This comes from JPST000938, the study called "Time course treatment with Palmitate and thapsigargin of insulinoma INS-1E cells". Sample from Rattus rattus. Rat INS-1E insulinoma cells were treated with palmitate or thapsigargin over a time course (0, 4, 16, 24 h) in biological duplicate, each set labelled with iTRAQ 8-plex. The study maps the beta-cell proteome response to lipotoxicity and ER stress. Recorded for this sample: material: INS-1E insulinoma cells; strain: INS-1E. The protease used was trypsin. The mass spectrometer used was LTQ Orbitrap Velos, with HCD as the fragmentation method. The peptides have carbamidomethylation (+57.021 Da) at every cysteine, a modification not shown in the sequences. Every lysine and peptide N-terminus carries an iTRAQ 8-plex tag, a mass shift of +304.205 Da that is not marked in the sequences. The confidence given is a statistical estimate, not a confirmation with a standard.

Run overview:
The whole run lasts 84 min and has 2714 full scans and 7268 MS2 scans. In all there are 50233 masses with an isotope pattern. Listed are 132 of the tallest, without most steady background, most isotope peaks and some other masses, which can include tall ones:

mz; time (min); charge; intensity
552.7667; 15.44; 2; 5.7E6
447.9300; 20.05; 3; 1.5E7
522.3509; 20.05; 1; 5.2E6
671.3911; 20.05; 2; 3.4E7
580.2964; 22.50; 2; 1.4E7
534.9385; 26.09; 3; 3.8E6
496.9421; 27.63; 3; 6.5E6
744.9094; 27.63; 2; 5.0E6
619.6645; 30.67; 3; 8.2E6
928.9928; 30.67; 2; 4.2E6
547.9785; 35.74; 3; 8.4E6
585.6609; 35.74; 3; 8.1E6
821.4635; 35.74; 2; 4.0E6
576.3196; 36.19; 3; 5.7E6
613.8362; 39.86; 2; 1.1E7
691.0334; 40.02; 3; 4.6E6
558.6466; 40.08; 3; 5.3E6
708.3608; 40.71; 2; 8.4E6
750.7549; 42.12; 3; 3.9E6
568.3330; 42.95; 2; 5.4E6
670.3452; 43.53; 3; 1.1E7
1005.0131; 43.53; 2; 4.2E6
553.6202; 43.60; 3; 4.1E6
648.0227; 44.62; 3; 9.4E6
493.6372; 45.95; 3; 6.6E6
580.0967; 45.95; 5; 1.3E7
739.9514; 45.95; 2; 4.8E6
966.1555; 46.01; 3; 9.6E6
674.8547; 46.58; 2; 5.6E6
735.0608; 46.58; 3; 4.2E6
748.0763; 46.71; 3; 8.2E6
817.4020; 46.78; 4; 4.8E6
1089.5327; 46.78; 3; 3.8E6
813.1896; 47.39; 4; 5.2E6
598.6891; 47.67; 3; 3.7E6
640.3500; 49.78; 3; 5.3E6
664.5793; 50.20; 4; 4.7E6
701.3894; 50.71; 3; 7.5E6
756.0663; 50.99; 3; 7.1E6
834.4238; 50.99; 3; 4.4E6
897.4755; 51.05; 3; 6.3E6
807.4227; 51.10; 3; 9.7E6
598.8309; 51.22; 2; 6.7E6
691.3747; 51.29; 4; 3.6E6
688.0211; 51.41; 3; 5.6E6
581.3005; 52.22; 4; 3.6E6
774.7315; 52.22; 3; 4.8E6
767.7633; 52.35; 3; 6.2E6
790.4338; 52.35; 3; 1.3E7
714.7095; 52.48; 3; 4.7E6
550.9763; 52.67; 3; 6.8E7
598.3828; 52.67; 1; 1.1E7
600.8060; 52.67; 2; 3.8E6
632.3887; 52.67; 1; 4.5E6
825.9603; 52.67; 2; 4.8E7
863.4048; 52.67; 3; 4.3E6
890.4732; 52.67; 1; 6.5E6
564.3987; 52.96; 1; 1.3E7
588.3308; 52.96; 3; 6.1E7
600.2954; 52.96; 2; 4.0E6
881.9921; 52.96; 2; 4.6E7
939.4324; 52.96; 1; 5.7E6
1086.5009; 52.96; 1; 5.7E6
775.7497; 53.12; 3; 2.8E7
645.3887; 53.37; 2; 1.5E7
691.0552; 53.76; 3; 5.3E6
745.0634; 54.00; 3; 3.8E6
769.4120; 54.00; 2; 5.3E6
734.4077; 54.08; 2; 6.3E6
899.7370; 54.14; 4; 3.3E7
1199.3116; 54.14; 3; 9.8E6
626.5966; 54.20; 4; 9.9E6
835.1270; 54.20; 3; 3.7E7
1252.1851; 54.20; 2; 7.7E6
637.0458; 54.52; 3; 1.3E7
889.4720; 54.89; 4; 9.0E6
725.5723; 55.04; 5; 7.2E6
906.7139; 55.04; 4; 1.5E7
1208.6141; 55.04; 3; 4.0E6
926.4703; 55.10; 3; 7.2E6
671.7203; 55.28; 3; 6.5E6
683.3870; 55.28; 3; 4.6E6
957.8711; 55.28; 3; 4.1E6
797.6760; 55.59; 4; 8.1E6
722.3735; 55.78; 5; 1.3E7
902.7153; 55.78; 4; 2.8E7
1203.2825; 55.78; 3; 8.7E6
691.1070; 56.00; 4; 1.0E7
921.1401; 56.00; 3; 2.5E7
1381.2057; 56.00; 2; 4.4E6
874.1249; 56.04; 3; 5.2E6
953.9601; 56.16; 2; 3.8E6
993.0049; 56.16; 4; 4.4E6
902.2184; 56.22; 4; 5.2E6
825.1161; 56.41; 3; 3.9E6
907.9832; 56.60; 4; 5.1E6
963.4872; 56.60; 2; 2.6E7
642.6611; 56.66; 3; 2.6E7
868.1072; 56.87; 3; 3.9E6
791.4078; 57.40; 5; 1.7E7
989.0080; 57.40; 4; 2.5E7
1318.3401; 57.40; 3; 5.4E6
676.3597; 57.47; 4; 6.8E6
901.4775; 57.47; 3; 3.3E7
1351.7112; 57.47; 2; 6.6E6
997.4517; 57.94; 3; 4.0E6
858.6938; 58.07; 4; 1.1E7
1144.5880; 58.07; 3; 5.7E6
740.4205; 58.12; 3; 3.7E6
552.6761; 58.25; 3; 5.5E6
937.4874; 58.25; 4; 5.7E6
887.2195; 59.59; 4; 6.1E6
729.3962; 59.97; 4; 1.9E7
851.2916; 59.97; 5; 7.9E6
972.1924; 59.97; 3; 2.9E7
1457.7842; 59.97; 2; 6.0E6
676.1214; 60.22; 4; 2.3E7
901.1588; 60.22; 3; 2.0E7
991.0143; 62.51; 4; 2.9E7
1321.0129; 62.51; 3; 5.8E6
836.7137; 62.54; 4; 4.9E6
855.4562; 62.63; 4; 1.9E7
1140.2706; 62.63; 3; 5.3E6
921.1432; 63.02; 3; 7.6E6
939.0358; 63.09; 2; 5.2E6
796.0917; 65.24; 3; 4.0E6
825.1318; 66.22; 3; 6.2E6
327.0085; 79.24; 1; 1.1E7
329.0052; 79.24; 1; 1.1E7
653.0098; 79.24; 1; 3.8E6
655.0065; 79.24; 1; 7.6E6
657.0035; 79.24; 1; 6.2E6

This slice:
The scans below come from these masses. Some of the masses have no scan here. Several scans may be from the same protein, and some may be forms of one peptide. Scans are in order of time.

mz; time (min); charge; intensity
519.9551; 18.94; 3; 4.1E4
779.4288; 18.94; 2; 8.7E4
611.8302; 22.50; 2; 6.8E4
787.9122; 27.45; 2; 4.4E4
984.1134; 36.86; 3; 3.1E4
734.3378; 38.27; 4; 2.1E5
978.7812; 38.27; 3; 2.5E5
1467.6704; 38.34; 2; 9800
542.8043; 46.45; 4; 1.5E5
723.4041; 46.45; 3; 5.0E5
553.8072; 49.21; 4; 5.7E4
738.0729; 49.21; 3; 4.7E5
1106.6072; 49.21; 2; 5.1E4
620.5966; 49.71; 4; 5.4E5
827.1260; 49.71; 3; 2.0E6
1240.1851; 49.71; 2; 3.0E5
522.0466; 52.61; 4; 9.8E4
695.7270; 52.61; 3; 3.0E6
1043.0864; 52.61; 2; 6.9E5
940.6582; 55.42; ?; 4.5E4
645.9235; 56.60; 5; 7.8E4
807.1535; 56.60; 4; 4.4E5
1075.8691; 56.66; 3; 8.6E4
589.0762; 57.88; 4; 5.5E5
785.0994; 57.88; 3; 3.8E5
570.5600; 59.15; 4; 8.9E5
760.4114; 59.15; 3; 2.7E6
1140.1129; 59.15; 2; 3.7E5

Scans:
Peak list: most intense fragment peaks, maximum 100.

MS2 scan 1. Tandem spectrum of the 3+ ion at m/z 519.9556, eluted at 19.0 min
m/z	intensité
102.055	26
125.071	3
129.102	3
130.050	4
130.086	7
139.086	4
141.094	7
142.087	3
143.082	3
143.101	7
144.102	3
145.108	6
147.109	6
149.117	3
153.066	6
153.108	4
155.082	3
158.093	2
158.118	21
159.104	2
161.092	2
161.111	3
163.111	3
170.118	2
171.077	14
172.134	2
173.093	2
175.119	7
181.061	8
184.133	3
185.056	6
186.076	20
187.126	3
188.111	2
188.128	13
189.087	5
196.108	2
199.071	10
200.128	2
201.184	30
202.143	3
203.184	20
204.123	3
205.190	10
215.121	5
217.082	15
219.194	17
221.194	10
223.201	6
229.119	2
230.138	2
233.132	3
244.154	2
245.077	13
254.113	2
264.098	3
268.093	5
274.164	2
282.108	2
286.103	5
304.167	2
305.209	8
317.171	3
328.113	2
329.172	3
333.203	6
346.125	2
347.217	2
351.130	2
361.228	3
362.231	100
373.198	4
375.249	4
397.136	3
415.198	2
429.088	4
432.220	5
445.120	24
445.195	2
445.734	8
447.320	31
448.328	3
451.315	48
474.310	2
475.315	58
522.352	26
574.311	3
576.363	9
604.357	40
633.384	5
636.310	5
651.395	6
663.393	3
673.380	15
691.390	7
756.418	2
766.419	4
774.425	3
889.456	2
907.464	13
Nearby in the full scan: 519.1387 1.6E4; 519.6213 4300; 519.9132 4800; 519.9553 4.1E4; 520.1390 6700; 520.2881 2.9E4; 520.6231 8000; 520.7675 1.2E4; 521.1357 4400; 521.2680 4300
ID: GIESTDEAK (confidence 0.99)
Assignments: 102.055 -> Imm-E; 161.092 -> ST-CO internal; 171.077 -> ST-H2O internal; 189.087 -> ST internal; 199.071 -> ES-H2O internal; 217.082 -> ES internal; 245.077 -> DE internal; 305.209 -> tag ion; 328.113 -> TDE-H2O internal; 346.125 -> TDE internal; 362.231 -> b1; 447.320 -> a2; 448.328 -> a2 13C; 451.315 -> y1; 475.315 -> b2; 522.352 -> y2; 576.363 -> a3; 604.357 -> b3; 633.384 -> y3-H2O; 651.395 -> y3; 663.393 -> a4; 673.380 -> b4-H2O; 691.390 -> b4; 766.419 -> y4; 774.425 -> b5-H2O; 889.456 -> b6-H2O; 907.464 -> b6

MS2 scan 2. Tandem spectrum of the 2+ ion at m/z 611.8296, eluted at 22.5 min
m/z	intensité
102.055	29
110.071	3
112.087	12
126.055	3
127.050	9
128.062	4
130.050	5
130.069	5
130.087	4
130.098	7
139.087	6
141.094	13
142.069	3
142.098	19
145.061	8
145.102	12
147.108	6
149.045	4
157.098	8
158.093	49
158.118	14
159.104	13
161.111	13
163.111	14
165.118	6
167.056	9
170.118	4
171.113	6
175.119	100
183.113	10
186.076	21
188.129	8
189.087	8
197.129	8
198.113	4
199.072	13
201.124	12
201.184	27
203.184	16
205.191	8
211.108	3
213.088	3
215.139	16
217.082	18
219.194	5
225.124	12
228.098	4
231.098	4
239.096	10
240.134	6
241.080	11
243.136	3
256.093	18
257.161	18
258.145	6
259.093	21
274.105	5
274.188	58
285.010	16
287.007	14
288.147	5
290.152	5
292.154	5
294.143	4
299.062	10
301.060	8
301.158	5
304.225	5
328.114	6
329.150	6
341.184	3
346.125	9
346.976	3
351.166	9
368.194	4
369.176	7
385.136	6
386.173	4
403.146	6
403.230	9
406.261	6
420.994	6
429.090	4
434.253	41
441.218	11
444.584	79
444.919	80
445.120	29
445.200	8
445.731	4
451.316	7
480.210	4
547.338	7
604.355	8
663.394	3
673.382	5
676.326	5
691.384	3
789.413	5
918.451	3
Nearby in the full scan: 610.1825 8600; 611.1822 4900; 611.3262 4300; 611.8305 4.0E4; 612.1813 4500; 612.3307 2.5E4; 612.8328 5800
ID: ELGSEEVR (confidence 0.99)
Assignments: 102.055 -> Imm-E; 112.087 -> Imm-R-NH3; 158.093 -> y1-NH3; 175.119 -> y1; 240.134 -> LGS-H2O internal; 256.093 -> GSE-H2O internal; 257.161 -> y2-NH3; 258.145 -> LGS internal; 274.105 -> GSE internal; 274.188 -> y2; 328.114 -> SEE-H2O internal; 346.125 -> SEE internal; 403.146 -> GSEE internal; 403.230 -> y3; 406.261 -> a1; 434.253 -> b1; 547.338 -> b2; 604.355 -> b3; 663.394 -> a4; 673.382 -> b4-H2O; 676.326 -> y6; 691.384 -> b4; 789.413 -> y7

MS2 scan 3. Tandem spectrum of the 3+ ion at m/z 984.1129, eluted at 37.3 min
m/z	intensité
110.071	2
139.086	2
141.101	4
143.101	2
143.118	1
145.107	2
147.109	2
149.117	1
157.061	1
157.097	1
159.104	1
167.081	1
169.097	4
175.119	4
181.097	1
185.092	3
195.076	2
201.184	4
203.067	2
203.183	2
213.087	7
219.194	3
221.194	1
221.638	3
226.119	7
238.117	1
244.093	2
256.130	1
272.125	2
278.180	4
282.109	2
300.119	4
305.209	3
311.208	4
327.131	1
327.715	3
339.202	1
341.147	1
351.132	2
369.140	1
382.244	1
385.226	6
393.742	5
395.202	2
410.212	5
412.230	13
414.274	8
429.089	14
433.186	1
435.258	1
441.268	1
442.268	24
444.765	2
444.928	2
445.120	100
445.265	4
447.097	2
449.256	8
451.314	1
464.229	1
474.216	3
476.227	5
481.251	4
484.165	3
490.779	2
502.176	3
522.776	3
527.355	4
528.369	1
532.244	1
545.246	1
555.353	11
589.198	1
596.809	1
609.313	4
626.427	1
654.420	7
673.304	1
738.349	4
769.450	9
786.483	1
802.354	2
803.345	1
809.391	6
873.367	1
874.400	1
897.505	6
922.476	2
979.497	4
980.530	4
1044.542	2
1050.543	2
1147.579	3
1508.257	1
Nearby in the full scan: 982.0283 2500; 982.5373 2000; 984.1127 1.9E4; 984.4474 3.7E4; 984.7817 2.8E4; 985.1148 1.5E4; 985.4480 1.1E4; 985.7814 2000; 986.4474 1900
ID: HLVDQM(+15.99)PDSSDSPAGLAEQCPGM(+31.99)R (confidence 0.35); else anything else (confidence 0.65)
Assignments: 110.071 -> Imm-H; 175.119 -> y1; 221.638 -> b1++; 226.119 -> PAG internal; 238.117 -> SPA-H2O internal; 256.130 -> SPA internal; 278.180 -> b2++; 282.109 -> PDS-H2O internal; 300.119 -> PDS internal; 305.209 -> tag ion; 327.715 -> b3++; 339.202 -> PAGL internal; 385.226 -> b4++; 414.274 -> a1; 442.268 -> b1; 449.256 -> b5++; 474.216 -> y4-H2O; 502.176 -> PDSSD internal; 522.776 -> b6++; 527.355 -> a2; 555.353 -> b2; 626.427 -> a3; 654.420 -> b3; 769.450 -> b4; 897.505 -> b5; 980.530 -> b6-CH4SO; 1044.542 -> b6

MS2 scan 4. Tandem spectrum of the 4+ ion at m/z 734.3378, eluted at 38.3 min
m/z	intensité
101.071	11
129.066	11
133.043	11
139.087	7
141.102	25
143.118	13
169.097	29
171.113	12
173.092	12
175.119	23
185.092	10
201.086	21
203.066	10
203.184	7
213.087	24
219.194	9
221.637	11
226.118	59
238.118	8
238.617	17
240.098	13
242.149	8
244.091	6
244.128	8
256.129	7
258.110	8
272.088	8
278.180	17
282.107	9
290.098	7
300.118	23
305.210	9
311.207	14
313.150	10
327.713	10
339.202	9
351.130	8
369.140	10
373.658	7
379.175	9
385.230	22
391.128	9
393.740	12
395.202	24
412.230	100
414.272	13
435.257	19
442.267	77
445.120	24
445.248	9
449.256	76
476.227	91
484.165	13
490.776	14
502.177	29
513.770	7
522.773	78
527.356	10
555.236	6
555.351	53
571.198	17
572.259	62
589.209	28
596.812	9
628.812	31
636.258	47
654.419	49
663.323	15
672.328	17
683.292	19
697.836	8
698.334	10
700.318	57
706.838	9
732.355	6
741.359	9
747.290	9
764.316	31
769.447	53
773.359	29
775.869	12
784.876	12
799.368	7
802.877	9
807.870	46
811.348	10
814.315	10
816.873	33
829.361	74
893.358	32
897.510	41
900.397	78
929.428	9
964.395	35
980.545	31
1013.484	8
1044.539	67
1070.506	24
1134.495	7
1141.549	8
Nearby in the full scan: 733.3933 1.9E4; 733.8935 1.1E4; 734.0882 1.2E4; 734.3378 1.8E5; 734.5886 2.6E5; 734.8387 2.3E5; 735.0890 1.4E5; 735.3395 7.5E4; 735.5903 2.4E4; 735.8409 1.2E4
ID: HLVDQM(+15.99)PDSSDSPAGLAEQCPGM(+15.99)R (confidence 0.99)
Assignments: 101.071 -> Imm-Q; 129.066 -> AG internal; 133.043 -> Imm-C(cam); 141.102 -> PA-CO internal; 143.118 -> GL-CO internal; 169.097 -> PA internal; 171.113 -> GL internal; 173.092 -> AE-CO internal; 175.119 -> y1; 185.092 -> SP internal; 201.086 -> AE internal; 203.066 -> DS internal; 213.087 -> PD internal; 221.637 -> b1++; 226.118 -> PAG internal; 238.118 -> SPA-H2O internal; 238.617 -> y4++; 240.098 -> EQ-H2O internal; 242.149 -> AGL internal; 244.091 -> DQ internal; 256.129 -> SPA internal; 258.110 -> EQ internal; 272.088 -> DSS-H2O internal; 278.180 -> b2++; 282.107 -> PDS-H2O internal; 290.098 -> DSS internal; 300.118 -> PDS internal; 305.210 -> tag ion; 313.150 -> SPAG internal; 327.713 -> b3++; 339.202 -> PAGL internal; 379.175 -> y3; 385.230 -> b4++; 391.128 -> DQM(+15.99) internal; 412.230 -> y4-CH4SO; 414.272 -> a1; 442.267 -> b1; 449.256 -> b5++; 476.227 -> y4; 502.177 -> PDSSD internal; 513.770 -> b6-H2O++; 522.773 -> b6++; 527.356 -> a2; 555.351 -> b2; 572.259 -> y5-CH4SO; 589.209 -> PDSSDS internal; 628.812 -> b8++; 636.258 -> y5; 654.419 -> b3; 663.323 -> b9-H2O++; 672.328 -> b9++; 700.318 -> y6-CH4SO; 706.838 -> b10-H2O++; 747.290 -> y6-NH3; 764.316 -> y6; 769.447 -> b4; 773.359 -> b11++; 807.870 -> b12-H2O++; 816.873 -> b12++; 829.361 -> y7-CH4SO; 893.358 -> y7; 897.510 -> b5; 900.397 -> y8-CH4SO; 929.428 -> b15++; 964.395 -> y8; 980.545 -> b6-CH4SO; 1013.484 -> y9-CH4SO; 1044.539 -> b6; 1070.506 -> y10-CH4SO; 1134.495 -> y10; 1141.549 -> y11-CH4SO

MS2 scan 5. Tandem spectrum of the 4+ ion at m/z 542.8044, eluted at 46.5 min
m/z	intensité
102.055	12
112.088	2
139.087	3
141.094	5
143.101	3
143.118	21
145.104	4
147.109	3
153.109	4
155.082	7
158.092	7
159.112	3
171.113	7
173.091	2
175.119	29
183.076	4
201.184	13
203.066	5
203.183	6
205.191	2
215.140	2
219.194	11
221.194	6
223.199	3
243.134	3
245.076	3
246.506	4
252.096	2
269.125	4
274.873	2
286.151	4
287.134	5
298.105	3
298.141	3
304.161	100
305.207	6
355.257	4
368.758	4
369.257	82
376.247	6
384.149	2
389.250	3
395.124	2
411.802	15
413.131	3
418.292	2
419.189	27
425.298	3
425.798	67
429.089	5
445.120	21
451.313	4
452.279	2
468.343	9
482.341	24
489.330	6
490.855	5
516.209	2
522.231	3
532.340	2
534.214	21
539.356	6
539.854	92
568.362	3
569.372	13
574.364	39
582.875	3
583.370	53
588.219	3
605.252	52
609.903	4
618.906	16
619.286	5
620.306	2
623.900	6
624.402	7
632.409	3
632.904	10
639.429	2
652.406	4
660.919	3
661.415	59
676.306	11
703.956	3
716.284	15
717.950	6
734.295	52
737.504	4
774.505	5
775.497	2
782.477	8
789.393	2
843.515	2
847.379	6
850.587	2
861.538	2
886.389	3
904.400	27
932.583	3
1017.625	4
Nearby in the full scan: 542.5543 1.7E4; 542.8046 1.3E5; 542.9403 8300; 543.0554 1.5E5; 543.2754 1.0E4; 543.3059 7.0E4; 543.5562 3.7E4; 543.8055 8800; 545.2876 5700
ID: KILDSVGIEADDER (confidence 0.99)
Assignments: 102.055 -> Imm-E; 112.088 -> Imm-R-NH3; 143.118 -> GI-CO internal; 158.092 -> y1-NH3; 171.113 -> GI internal; 175.119 -> y1; 203.066 -> DS internal; 215.140 -> IE-CO internal; 243.134 -> IE internal; 245.076 -> DE internal; 286.151 -> y2-H2O; 287.134 -> y2-NH3; 304.161 -> y2; 305.207 -> tag ion; 369.257 -> b1++; 419.189 -> y3; 425.798 -> b2++; 482.341 -> b3++; 516.209 -> y4-H2O; 534.214 -> y4; 539.854 -> b4++; 574.364 -> b5-H2O++; 583.370 -> b5++; 588.219 -> y5-NH3; 605.252 -> y5; 623.900 -> b6-H2O++; 624.402 -> b6-NH3++; 632.904 -> b6++; 652.406 -> b7-H2O++; 661.415 -> b7++; 716.284 -> y6-H2O; 717.950 -> b8++; 734.295 -> y6; 737.504 -> b1; 782.477 -> b9++; 847.379 -> y7; 850.587 -> b2; 886.389 -> y8-H2O; 904.400 -> y8

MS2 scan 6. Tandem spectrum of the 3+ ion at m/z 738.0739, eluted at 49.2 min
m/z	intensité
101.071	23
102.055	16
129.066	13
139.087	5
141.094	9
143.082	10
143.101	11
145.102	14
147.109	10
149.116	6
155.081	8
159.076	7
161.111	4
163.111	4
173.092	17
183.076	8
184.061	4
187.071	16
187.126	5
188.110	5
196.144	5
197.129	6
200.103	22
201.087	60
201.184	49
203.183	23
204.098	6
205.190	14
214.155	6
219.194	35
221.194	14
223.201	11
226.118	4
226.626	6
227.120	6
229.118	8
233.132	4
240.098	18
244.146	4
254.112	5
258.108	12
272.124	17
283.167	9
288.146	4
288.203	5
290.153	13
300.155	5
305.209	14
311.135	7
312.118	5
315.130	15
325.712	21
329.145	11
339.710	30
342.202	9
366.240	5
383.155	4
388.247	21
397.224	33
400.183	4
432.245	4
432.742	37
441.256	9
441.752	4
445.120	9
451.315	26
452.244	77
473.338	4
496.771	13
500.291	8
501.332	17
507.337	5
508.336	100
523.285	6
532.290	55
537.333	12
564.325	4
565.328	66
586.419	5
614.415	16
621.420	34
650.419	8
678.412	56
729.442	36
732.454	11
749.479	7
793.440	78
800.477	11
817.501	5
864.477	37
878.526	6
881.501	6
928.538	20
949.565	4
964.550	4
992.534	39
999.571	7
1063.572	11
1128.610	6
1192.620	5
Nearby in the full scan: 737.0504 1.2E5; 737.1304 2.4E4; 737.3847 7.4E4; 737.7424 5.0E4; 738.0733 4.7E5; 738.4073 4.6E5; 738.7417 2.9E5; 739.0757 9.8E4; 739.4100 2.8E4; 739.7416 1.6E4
ID: M(+15.99)LIDAQAEAAEQLGK (confidence 0.99)
Assignments: 101.071 -> Imm-Q; 102.055 -> Imm-E; 254.112 -> AEA-H2O internal; 272.124 -> AEA internal; 300.155 -> IDA internal; 305.209 -> tag ion; 311.135 -> QAE-H2O internal; 315.130 -> DAQ internal; 329.145 -> QAE internal; 342.202 -> LID internal; 400.183 -> AQAE internal; 451.315 -> y1; 452.244 -> b1; 501.332 -> b2-CH4SO; 508.336 -> y2; 537.333 -> a2; 565.328 -> b2; 614.415 -> b3-CH4SO; 621.420 -> y3; 650.419 -> a3; 678.412 -> b3; 729.442 -> b4-CH4SO; 732.454 -> y4-NH3; 749.479 -> y4; 793.440 -> b4; 800.477 -> b5-CH4SO; 864.477 -> b5; 878.526 -> y5; 928.538 -> b6-CH4SO; 949.565 -> y6; 964.550 -> a6; 992.534 -> b6; 999.571 -> b7-CH4SO; 1063.572 -> b7; 1128.610 -> b8-CH4SO; 1192.620 -> b8

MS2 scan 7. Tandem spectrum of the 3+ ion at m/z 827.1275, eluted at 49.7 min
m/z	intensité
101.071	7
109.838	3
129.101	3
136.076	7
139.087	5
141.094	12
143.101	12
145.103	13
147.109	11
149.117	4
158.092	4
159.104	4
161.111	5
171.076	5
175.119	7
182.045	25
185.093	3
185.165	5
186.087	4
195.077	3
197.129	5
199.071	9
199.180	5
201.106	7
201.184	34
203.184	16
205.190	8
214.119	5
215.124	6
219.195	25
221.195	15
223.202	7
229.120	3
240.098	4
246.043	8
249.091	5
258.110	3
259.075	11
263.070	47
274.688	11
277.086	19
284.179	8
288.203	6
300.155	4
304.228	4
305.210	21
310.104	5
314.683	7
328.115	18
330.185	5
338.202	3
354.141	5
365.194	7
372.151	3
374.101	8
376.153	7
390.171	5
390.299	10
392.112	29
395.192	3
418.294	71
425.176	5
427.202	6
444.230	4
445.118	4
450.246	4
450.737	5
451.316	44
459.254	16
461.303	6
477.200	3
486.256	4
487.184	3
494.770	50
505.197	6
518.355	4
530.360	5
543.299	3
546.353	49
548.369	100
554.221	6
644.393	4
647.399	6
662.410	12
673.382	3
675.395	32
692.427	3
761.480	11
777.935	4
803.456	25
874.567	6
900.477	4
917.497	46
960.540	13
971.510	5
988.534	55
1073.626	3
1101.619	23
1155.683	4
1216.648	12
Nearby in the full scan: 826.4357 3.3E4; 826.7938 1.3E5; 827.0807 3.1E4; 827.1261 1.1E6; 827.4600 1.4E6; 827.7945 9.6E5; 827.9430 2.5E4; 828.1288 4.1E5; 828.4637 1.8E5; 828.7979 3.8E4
ID: LQEQNAIDM(+15.99)EIIVNPK (confidence 0.99)
Assignments: 101.071 -> Imm-Q; 158.092 -> NA-CO internal; 186.087 -> NA internal; 214.119 -> VN internal; 229.120 -> ID internal; 240.098 -> QE-H2O internal; 249.091 -> M(+15.99)E-CO internal; 258.110 -> QE internal; 259.075 -> M(+15.99)E-H2O internal; 263.070 -> DM(+15.99) internal; 274.688 -> y2++; 277.086 -> M(+15.99)E internal; 300.155 -> AID internal; 305.210 -> tag ion; 354.141 -> EQN-H2O internal; 372.151 -> EQN internal; 374.101 -> DM(+15.99)E-H2O internal; 376.153 -> IDM(+15.99) internal; 390.171 -> M(+15.99)EI internal; 390.299 -> a1; 392.112 -> DM(+15.99)E internal; 418.294 -> b1; 451.316 -> y1; 505.197 -> IDM(+15.99)E internal; 518.355 -> a2; 530.360 -> y2-H2O; 546.353 -> b2; 548.369 -> y2; 644.393 -> y3-H2O; 647.399 -> a3; 662.410 -> y3; 675.395 -> b3; 761.480 -> y4; 803.456 -> b4; 874.567 -> y5; 900.477 -> b5-NH3; 917.497 -> b5; 960.540 -> a6; 971.510 -> b6-NH3; 988.534 -> b6; 1073.626 -> a7; 1101.619 -> b7; 1216.648 -> b8

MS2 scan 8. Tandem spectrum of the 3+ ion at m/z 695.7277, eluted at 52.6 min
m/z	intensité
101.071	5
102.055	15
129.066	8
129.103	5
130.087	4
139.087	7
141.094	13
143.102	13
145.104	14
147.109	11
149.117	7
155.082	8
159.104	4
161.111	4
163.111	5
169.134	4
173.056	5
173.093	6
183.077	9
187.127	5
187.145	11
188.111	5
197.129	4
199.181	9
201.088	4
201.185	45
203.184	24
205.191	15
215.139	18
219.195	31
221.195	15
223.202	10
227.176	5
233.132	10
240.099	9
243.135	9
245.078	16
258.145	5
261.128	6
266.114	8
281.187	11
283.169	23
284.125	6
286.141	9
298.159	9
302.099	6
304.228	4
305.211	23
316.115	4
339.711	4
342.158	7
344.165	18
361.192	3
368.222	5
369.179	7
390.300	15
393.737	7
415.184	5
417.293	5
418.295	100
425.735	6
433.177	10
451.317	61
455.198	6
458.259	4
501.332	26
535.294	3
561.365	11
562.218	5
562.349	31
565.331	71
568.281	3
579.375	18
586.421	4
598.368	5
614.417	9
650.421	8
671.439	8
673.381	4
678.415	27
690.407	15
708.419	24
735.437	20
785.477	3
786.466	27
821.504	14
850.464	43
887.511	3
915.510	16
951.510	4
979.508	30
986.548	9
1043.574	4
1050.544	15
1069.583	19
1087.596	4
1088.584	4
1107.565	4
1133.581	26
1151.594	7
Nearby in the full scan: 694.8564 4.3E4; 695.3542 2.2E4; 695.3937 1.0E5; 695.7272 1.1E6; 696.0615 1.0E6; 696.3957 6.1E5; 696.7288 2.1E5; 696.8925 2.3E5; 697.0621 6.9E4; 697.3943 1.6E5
ID: IM(+15.99)LGDEATLLEQK (confidence 0.99)
Assignments: 101.071 -> Imm-Q; 102.055 -> Imm-E; 155.082 -> AT-H2O internal; 173.056 -> GD internal; 173.093 -> AT internal; 183.077 -> EA-H2O internal; 187.145 -> TL-CO internal; 197.129 -> TL-H2O internal; 199.181 -> LL-CO internal; 201.088 -> EA internal; 215.139 -> TL internal; 227.176 -> LL internal; 233.132 -> M(+15.99)L-CO internal; 243.135 -> LE internal; 245.078 -> DE internal; 261.128 -> M(+15.99)L internal; 286.141 -> LGD internal; 302.099 -> GDE internal; 305.211 -> tag ion; 316.115 -> DEA internal; 390.300 -> a1; 415.184 -> LGDE internal; 418.295 -> b1; 433.177 -> M(+15.99)LGD internal; 451.317 -> y1; 501.332 -> b2-CH4SO; 561.365 -> y2-H2O; 562.349 -> y2-NH3; 565.331 -> b2; 579.375 -> y2; 614.417 -> b3-CH4SO; 650.421 -> a3; 671.439 -> b4-CH4SO; 678.415 -> b3; 690.407 -> y3-H2O; 708.419 -> y3; 735.437 -> b4; 786.466 -> b5-CH4SO; 821.504 -> y4; 850.464 -> b5; 915.510 -> b6-CH4SO; 951.510 -> a6; 979.508 -> b6; 986.548 -> b7-CH4SO; 1050.544 -> b7; 1087.596 -> b8-CH4SO; 1088.584 -> b8-CH4SO 13C; 1133.581 -> b8-H2O; 1151.594 -> b8

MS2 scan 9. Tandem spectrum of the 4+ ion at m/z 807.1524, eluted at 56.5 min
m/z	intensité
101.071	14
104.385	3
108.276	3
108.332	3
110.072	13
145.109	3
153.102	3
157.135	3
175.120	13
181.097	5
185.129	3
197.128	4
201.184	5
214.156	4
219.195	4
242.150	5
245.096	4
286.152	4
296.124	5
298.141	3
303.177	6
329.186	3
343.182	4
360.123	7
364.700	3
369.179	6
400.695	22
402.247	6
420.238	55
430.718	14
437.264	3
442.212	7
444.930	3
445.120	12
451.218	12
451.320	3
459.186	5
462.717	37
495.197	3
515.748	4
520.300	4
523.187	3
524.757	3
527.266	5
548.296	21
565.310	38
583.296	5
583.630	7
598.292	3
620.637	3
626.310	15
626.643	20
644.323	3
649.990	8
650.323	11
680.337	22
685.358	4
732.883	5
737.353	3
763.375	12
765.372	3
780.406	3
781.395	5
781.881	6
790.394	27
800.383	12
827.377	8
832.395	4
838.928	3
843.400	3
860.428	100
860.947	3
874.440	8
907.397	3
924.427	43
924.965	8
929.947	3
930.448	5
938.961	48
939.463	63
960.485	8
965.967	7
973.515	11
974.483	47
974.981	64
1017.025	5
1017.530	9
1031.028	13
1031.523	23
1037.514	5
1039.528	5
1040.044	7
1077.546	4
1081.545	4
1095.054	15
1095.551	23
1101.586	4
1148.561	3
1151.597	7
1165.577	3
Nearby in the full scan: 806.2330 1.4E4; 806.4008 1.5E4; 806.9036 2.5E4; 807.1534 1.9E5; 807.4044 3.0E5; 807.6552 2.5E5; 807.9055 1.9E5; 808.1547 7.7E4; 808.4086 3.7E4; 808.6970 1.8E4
ID: DQHDTFFLRDPAEALQLPM(+15.99)DYVQR (confidence 0.99)
Assignments: 101.071 -> Imm-Q; 110.072 -> Imm-H; 157.135 -> AL-CO internal; 175.120 -> y1; 185.129 -> AL internal; 214.156 -> LQ-CO internal; 242.150 -> LQ internal; 245.096 -> PM(+15.99) internal; 286.152 -> y2-NH3; 298.141 -> PAE internal; 303.177 -> y2; 343.182 -> b3++; 360.123 -> PM(+15.99)D internal; 369.179 -> PAEA internal; 400.695 -> b4++; 402.247 -> y3; 420.238 -> b1; 430.718 -> y7-CH4SO++; 442.212 -> b5-H2O++; 451.218 -> b5++; 462.717 -> y7++; 515.748 -> b6-H2O++; 520.300 -> a2; 523.187 -> PM(+15.99)DY internal; 524.757 -> b6++; 527.266 -> b10+++; 548.296 -> b2; 565.310 -> y4; 583.296 -> y9++; 598.292 -> b7++; 626.310 -> b13+++; 626.643 -> b13+++ 13C; 649.990 -> b14+++; 650.323 -> b14+++ 13C; 680.337 -> y5; 685.358 -> b3; 732.883 -> b9++; 763.375 -> y6-CH4SO; 781.395 -> b10-H2O++; 781.881 -> b10-NH3++; 790.394 -> b10++; 800.383 -> b4; 827.377 -> y6; 838.928 -> b11++; 860.428 -> y7-CH4SO; 874.440 -> b12++; 907.397 -> y7-NH3; 924.427 -> y7; 929.947 -> b13-H2O++; 930.448 -> b13-NH3++; 938.961 -> b13++; 939.463 -> b13++ 13C; 965.967 -> b14-NH3++; 973.515 -> y8-CH4SO; 974.483 -> b14++; 974.981 -> b14++ 13C; 1031.028 -> b15++; 1031.523 -> b15++ 13C; 1037.514 -> y8; 1095.054 -> b16++; 1095.551 -> b16++ 13C; 1151.597 -> b17++; 1165.577 -> y9

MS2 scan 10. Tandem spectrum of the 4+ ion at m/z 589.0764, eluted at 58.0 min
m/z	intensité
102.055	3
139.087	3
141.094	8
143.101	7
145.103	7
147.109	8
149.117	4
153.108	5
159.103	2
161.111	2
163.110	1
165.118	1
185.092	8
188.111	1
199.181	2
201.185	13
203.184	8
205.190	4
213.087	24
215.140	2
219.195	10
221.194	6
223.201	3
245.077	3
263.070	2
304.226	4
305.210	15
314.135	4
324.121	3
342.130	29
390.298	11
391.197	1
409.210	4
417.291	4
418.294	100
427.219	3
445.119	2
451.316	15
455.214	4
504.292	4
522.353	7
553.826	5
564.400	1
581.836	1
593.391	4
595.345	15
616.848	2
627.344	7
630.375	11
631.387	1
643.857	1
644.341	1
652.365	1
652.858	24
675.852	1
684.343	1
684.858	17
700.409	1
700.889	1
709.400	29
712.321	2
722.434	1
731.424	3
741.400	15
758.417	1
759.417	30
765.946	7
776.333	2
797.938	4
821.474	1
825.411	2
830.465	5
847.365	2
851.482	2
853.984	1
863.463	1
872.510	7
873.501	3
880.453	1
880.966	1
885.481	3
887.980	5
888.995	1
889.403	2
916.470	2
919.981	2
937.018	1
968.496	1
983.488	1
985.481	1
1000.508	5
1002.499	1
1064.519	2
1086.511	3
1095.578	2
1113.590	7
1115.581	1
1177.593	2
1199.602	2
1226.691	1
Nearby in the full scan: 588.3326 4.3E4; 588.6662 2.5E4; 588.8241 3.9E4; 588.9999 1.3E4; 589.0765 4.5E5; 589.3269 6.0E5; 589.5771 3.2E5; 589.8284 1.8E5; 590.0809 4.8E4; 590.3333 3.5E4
ID: IPDEIIDM(+15.99)VREEAAK (confidence 0.99)
Assignments: 102.055 -> Imm-E; 185.092 -> PD-CO internal; 213.087 -> PD internal; 245.077 -> DE internal; 263.070 -> DM(+15.99) internal; 305.210 -> tag ion; 324.121 -> PDE-H2O internal; 342.130 -> PDE internal; 390.298 -> a1; 418.294 -> b1; 451.316 -> y1; 455.214 -> PDEI internal; 504.292 -> y6++; 522.353 -> y2; 553.826 -> y7++; 593.391 -> y3; 595.345 -> y8-CH4SO++; 627.344 -> y8++; 630.375 -> b3; 631.387 -> b3 13C; 652.858 -> y9-CH4SO++; 675.852 -> y9-H2O++; 684.858 -> y9++; 709.400 -> y10-CH4SO++; 722.434 -> y4; 731.424 -> a4; 741.400 -> y10++; 759.417 -> b4; 765.946 -> y11-CH4SO++; 797.938 -> y11++; 851.482 -> y5; 872.510 -> b5; 873.501 -> b5 13C; 880.966 -> b12++; 887.980 -> y13-CH4SO++; 916.470 -> b13++; 919.981 -> y13++; 968.496 -> y14++

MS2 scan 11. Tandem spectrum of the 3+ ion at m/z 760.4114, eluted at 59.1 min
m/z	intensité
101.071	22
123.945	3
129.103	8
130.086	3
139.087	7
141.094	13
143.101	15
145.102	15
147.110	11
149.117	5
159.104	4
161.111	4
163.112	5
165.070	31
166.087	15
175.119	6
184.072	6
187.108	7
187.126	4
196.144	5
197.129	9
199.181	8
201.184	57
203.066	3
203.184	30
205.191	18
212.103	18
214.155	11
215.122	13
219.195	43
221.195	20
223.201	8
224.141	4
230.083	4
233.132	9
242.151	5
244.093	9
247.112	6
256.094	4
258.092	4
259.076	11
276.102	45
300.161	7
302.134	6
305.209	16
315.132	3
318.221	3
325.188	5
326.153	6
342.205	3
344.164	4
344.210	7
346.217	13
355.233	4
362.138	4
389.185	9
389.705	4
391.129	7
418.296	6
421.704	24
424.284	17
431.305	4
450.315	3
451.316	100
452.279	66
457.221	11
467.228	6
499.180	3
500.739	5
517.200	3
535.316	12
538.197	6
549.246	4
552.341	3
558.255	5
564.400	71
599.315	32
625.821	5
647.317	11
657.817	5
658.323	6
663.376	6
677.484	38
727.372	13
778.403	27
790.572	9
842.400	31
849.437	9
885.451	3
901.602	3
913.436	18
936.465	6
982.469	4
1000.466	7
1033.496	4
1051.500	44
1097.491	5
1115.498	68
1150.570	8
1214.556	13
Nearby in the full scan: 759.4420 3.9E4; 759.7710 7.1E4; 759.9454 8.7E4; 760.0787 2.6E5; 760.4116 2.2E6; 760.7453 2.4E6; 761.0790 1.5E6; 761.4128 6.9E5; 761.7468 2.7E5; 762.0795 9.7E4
ID: FM(+15.99)QDASDVM(+15.99)QLLLK (confidence 0.99)
Assignments: 101.071 -> Imm-Q; 302.134 -> SDV internal; 305.209 -> tag ion; 315.132 -> QDA internal; 355.233 -> QLL internal; 362.138 -> DVM(+15.99) internal; 389.185 -> M(+15.99)QL internal; 391.129 -> M(+15.99)QD internal; 424.284 -> a1; 451.316 -> y1; 452.279 -> b1; 535.316 -> b2-CH4SO; 564.400 -> y2; 599.315 -> b2; 663.376 -> b3-CH4SO; 677.484 -> y3; 727.372 -> b3; 778.403 -> b4-CH4SO; 790.572 -> y4; 842.400 -> b4; 849.437 -> b5-CH4SO; 885.451 -> a5; 901.602 -> y5-NH3; 913.436 -> b5; 936.465 -> b6-CH4SO; 1000.466 -> b6; 1051.500 -> b7-CH4SO; 1097.491 -> b7-H2O; 1115.498 -> b7; 1150.570 -> b8-CH4SO; 1214.556 -> b8

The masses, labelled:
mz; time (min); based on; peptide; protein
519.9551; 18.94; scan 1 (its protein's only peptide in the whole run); GIESTDEAK; Cog4 (rests on one peptide)
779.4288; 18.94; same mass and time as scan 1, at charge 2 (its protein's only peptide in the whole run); GIESTDEAK; Cog4 (rests on one peptide)
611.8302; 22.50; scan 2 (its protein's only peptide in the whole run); ELGSEEVR; Zbtb14 (rests on one peptide)
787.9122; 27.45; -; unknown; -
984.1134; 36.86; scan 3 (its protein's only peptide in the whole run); HLVDQM(+15.99)PDSSDSPAGLAEQCPGM(+31.99)R (only a guess); Cdkn1b, if the peptide is right (rests on one peptide)
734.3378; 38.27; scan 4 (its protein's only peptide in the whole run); HLVDQM(+15.99)PDSSDSPAGLAEQCPGM(+15.99)R; Cdkn1b (rests on one peptide)
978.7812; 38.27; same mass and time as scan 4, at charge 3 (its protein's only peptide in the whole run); HLVDQM(+15.99)PDSSDSPAGLAEQCPGM(+15.99)R; Cdkn1b (rests on one peptide)
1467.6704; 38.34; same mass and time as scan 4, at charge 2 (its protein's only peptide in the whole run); HLVDQM(+15.99)PDSSDSPAGLAEQCPGM(+15.99)R; Cdkn1b (rests on one peptide)
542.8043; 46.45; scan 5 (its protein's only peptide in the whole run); KILDSVGIEADDER; Rplp2 (rests on one peptide)
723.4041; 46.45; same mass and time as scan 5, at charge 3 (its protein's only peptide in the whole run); KILDSVGIEADDER; Rplp2 (rests on one peptide)
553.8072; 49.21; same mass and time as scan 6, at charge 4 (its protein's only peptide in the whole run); M(+15.99)LIDAQAEAAEQLGK; Rap1gds1 (rests on one peptide)
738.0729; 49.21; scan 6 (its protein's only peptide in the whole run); M(+15.99)LIDAQAEAAEQLGK; Rap1gds1 (rests on one peptide)
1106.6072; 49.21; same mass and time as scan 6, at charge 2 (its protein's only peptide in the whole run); M(+15.99)LIDAQAEAAEQLGK; Rap1gds1 (rests on one peptide)
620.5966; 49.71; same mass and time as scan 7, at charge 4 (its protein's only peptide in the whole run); LQEQNAIDM(+15.99)EIIVNPK; Ugp2 (rests on one peptide)
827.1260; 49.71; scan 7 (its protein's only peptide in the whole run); LQEQNAIDM(+15.99)EIIVNPK; Ugp2 (rests on one peptide)
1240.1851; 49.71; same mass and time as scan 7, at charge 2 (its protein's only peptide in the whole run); LQEQNAIDM(+15.99)EIIVNPK; Ugp2 (rests on one peptide)
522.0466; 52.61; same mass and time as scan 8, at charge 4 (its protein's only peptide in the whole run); IM(+15.99)LGDEATLLEQK; Nup85 (rests on one peptide)
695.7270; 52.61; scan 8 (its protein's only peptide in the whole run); IM(+15.99)LGDEATLLEQK; Nup85 (rests on one peptide)
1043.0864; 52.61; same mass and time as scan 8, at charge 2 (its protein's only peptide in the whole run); IM(+15.99)LGDEATLLEQK; Nup85 (rests on one peptide)
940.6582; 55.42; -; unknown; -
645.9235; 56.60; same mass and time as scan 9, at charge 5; DQHDTFFLRDPAEALQLPM(+15.99)DYVQR; Farsa
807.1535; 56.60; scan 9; DQHDTFFLRDPAEALQLPM(+15.99)DYVQR; Farsa
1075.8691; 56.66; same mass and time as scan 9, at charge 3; DQHDTFFLRDPAEALQLPM(+15.99)DYVQR; Farsa
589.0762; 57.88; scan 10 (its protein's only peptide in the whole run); IPDEIIDM(+15.99)VREEAAK; Lsm4 (rests on one peptide)
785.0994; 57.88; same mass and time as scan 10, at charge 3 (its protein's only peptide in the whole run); IPDEIIDM(+15.99)VREEAAK; Lsm4 (rests on one peptide)
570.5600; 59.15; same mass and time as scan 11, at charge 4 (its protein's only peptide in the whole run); FM(+15.99)QDASDVM(+15.99)QLLLK; Ipo5 (rests on one peptide)
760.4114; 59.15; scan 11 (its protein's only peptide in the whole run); FM(+15.99)QDASDVM(+15.99)QLLLK; Ipo5 (rests on one peptide)
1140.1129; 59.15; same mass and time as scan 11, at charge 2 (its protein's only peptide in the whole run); FM(+15.99)QDASDVM(+15.99)QLLLK; Ipo5 (rests on one peptide)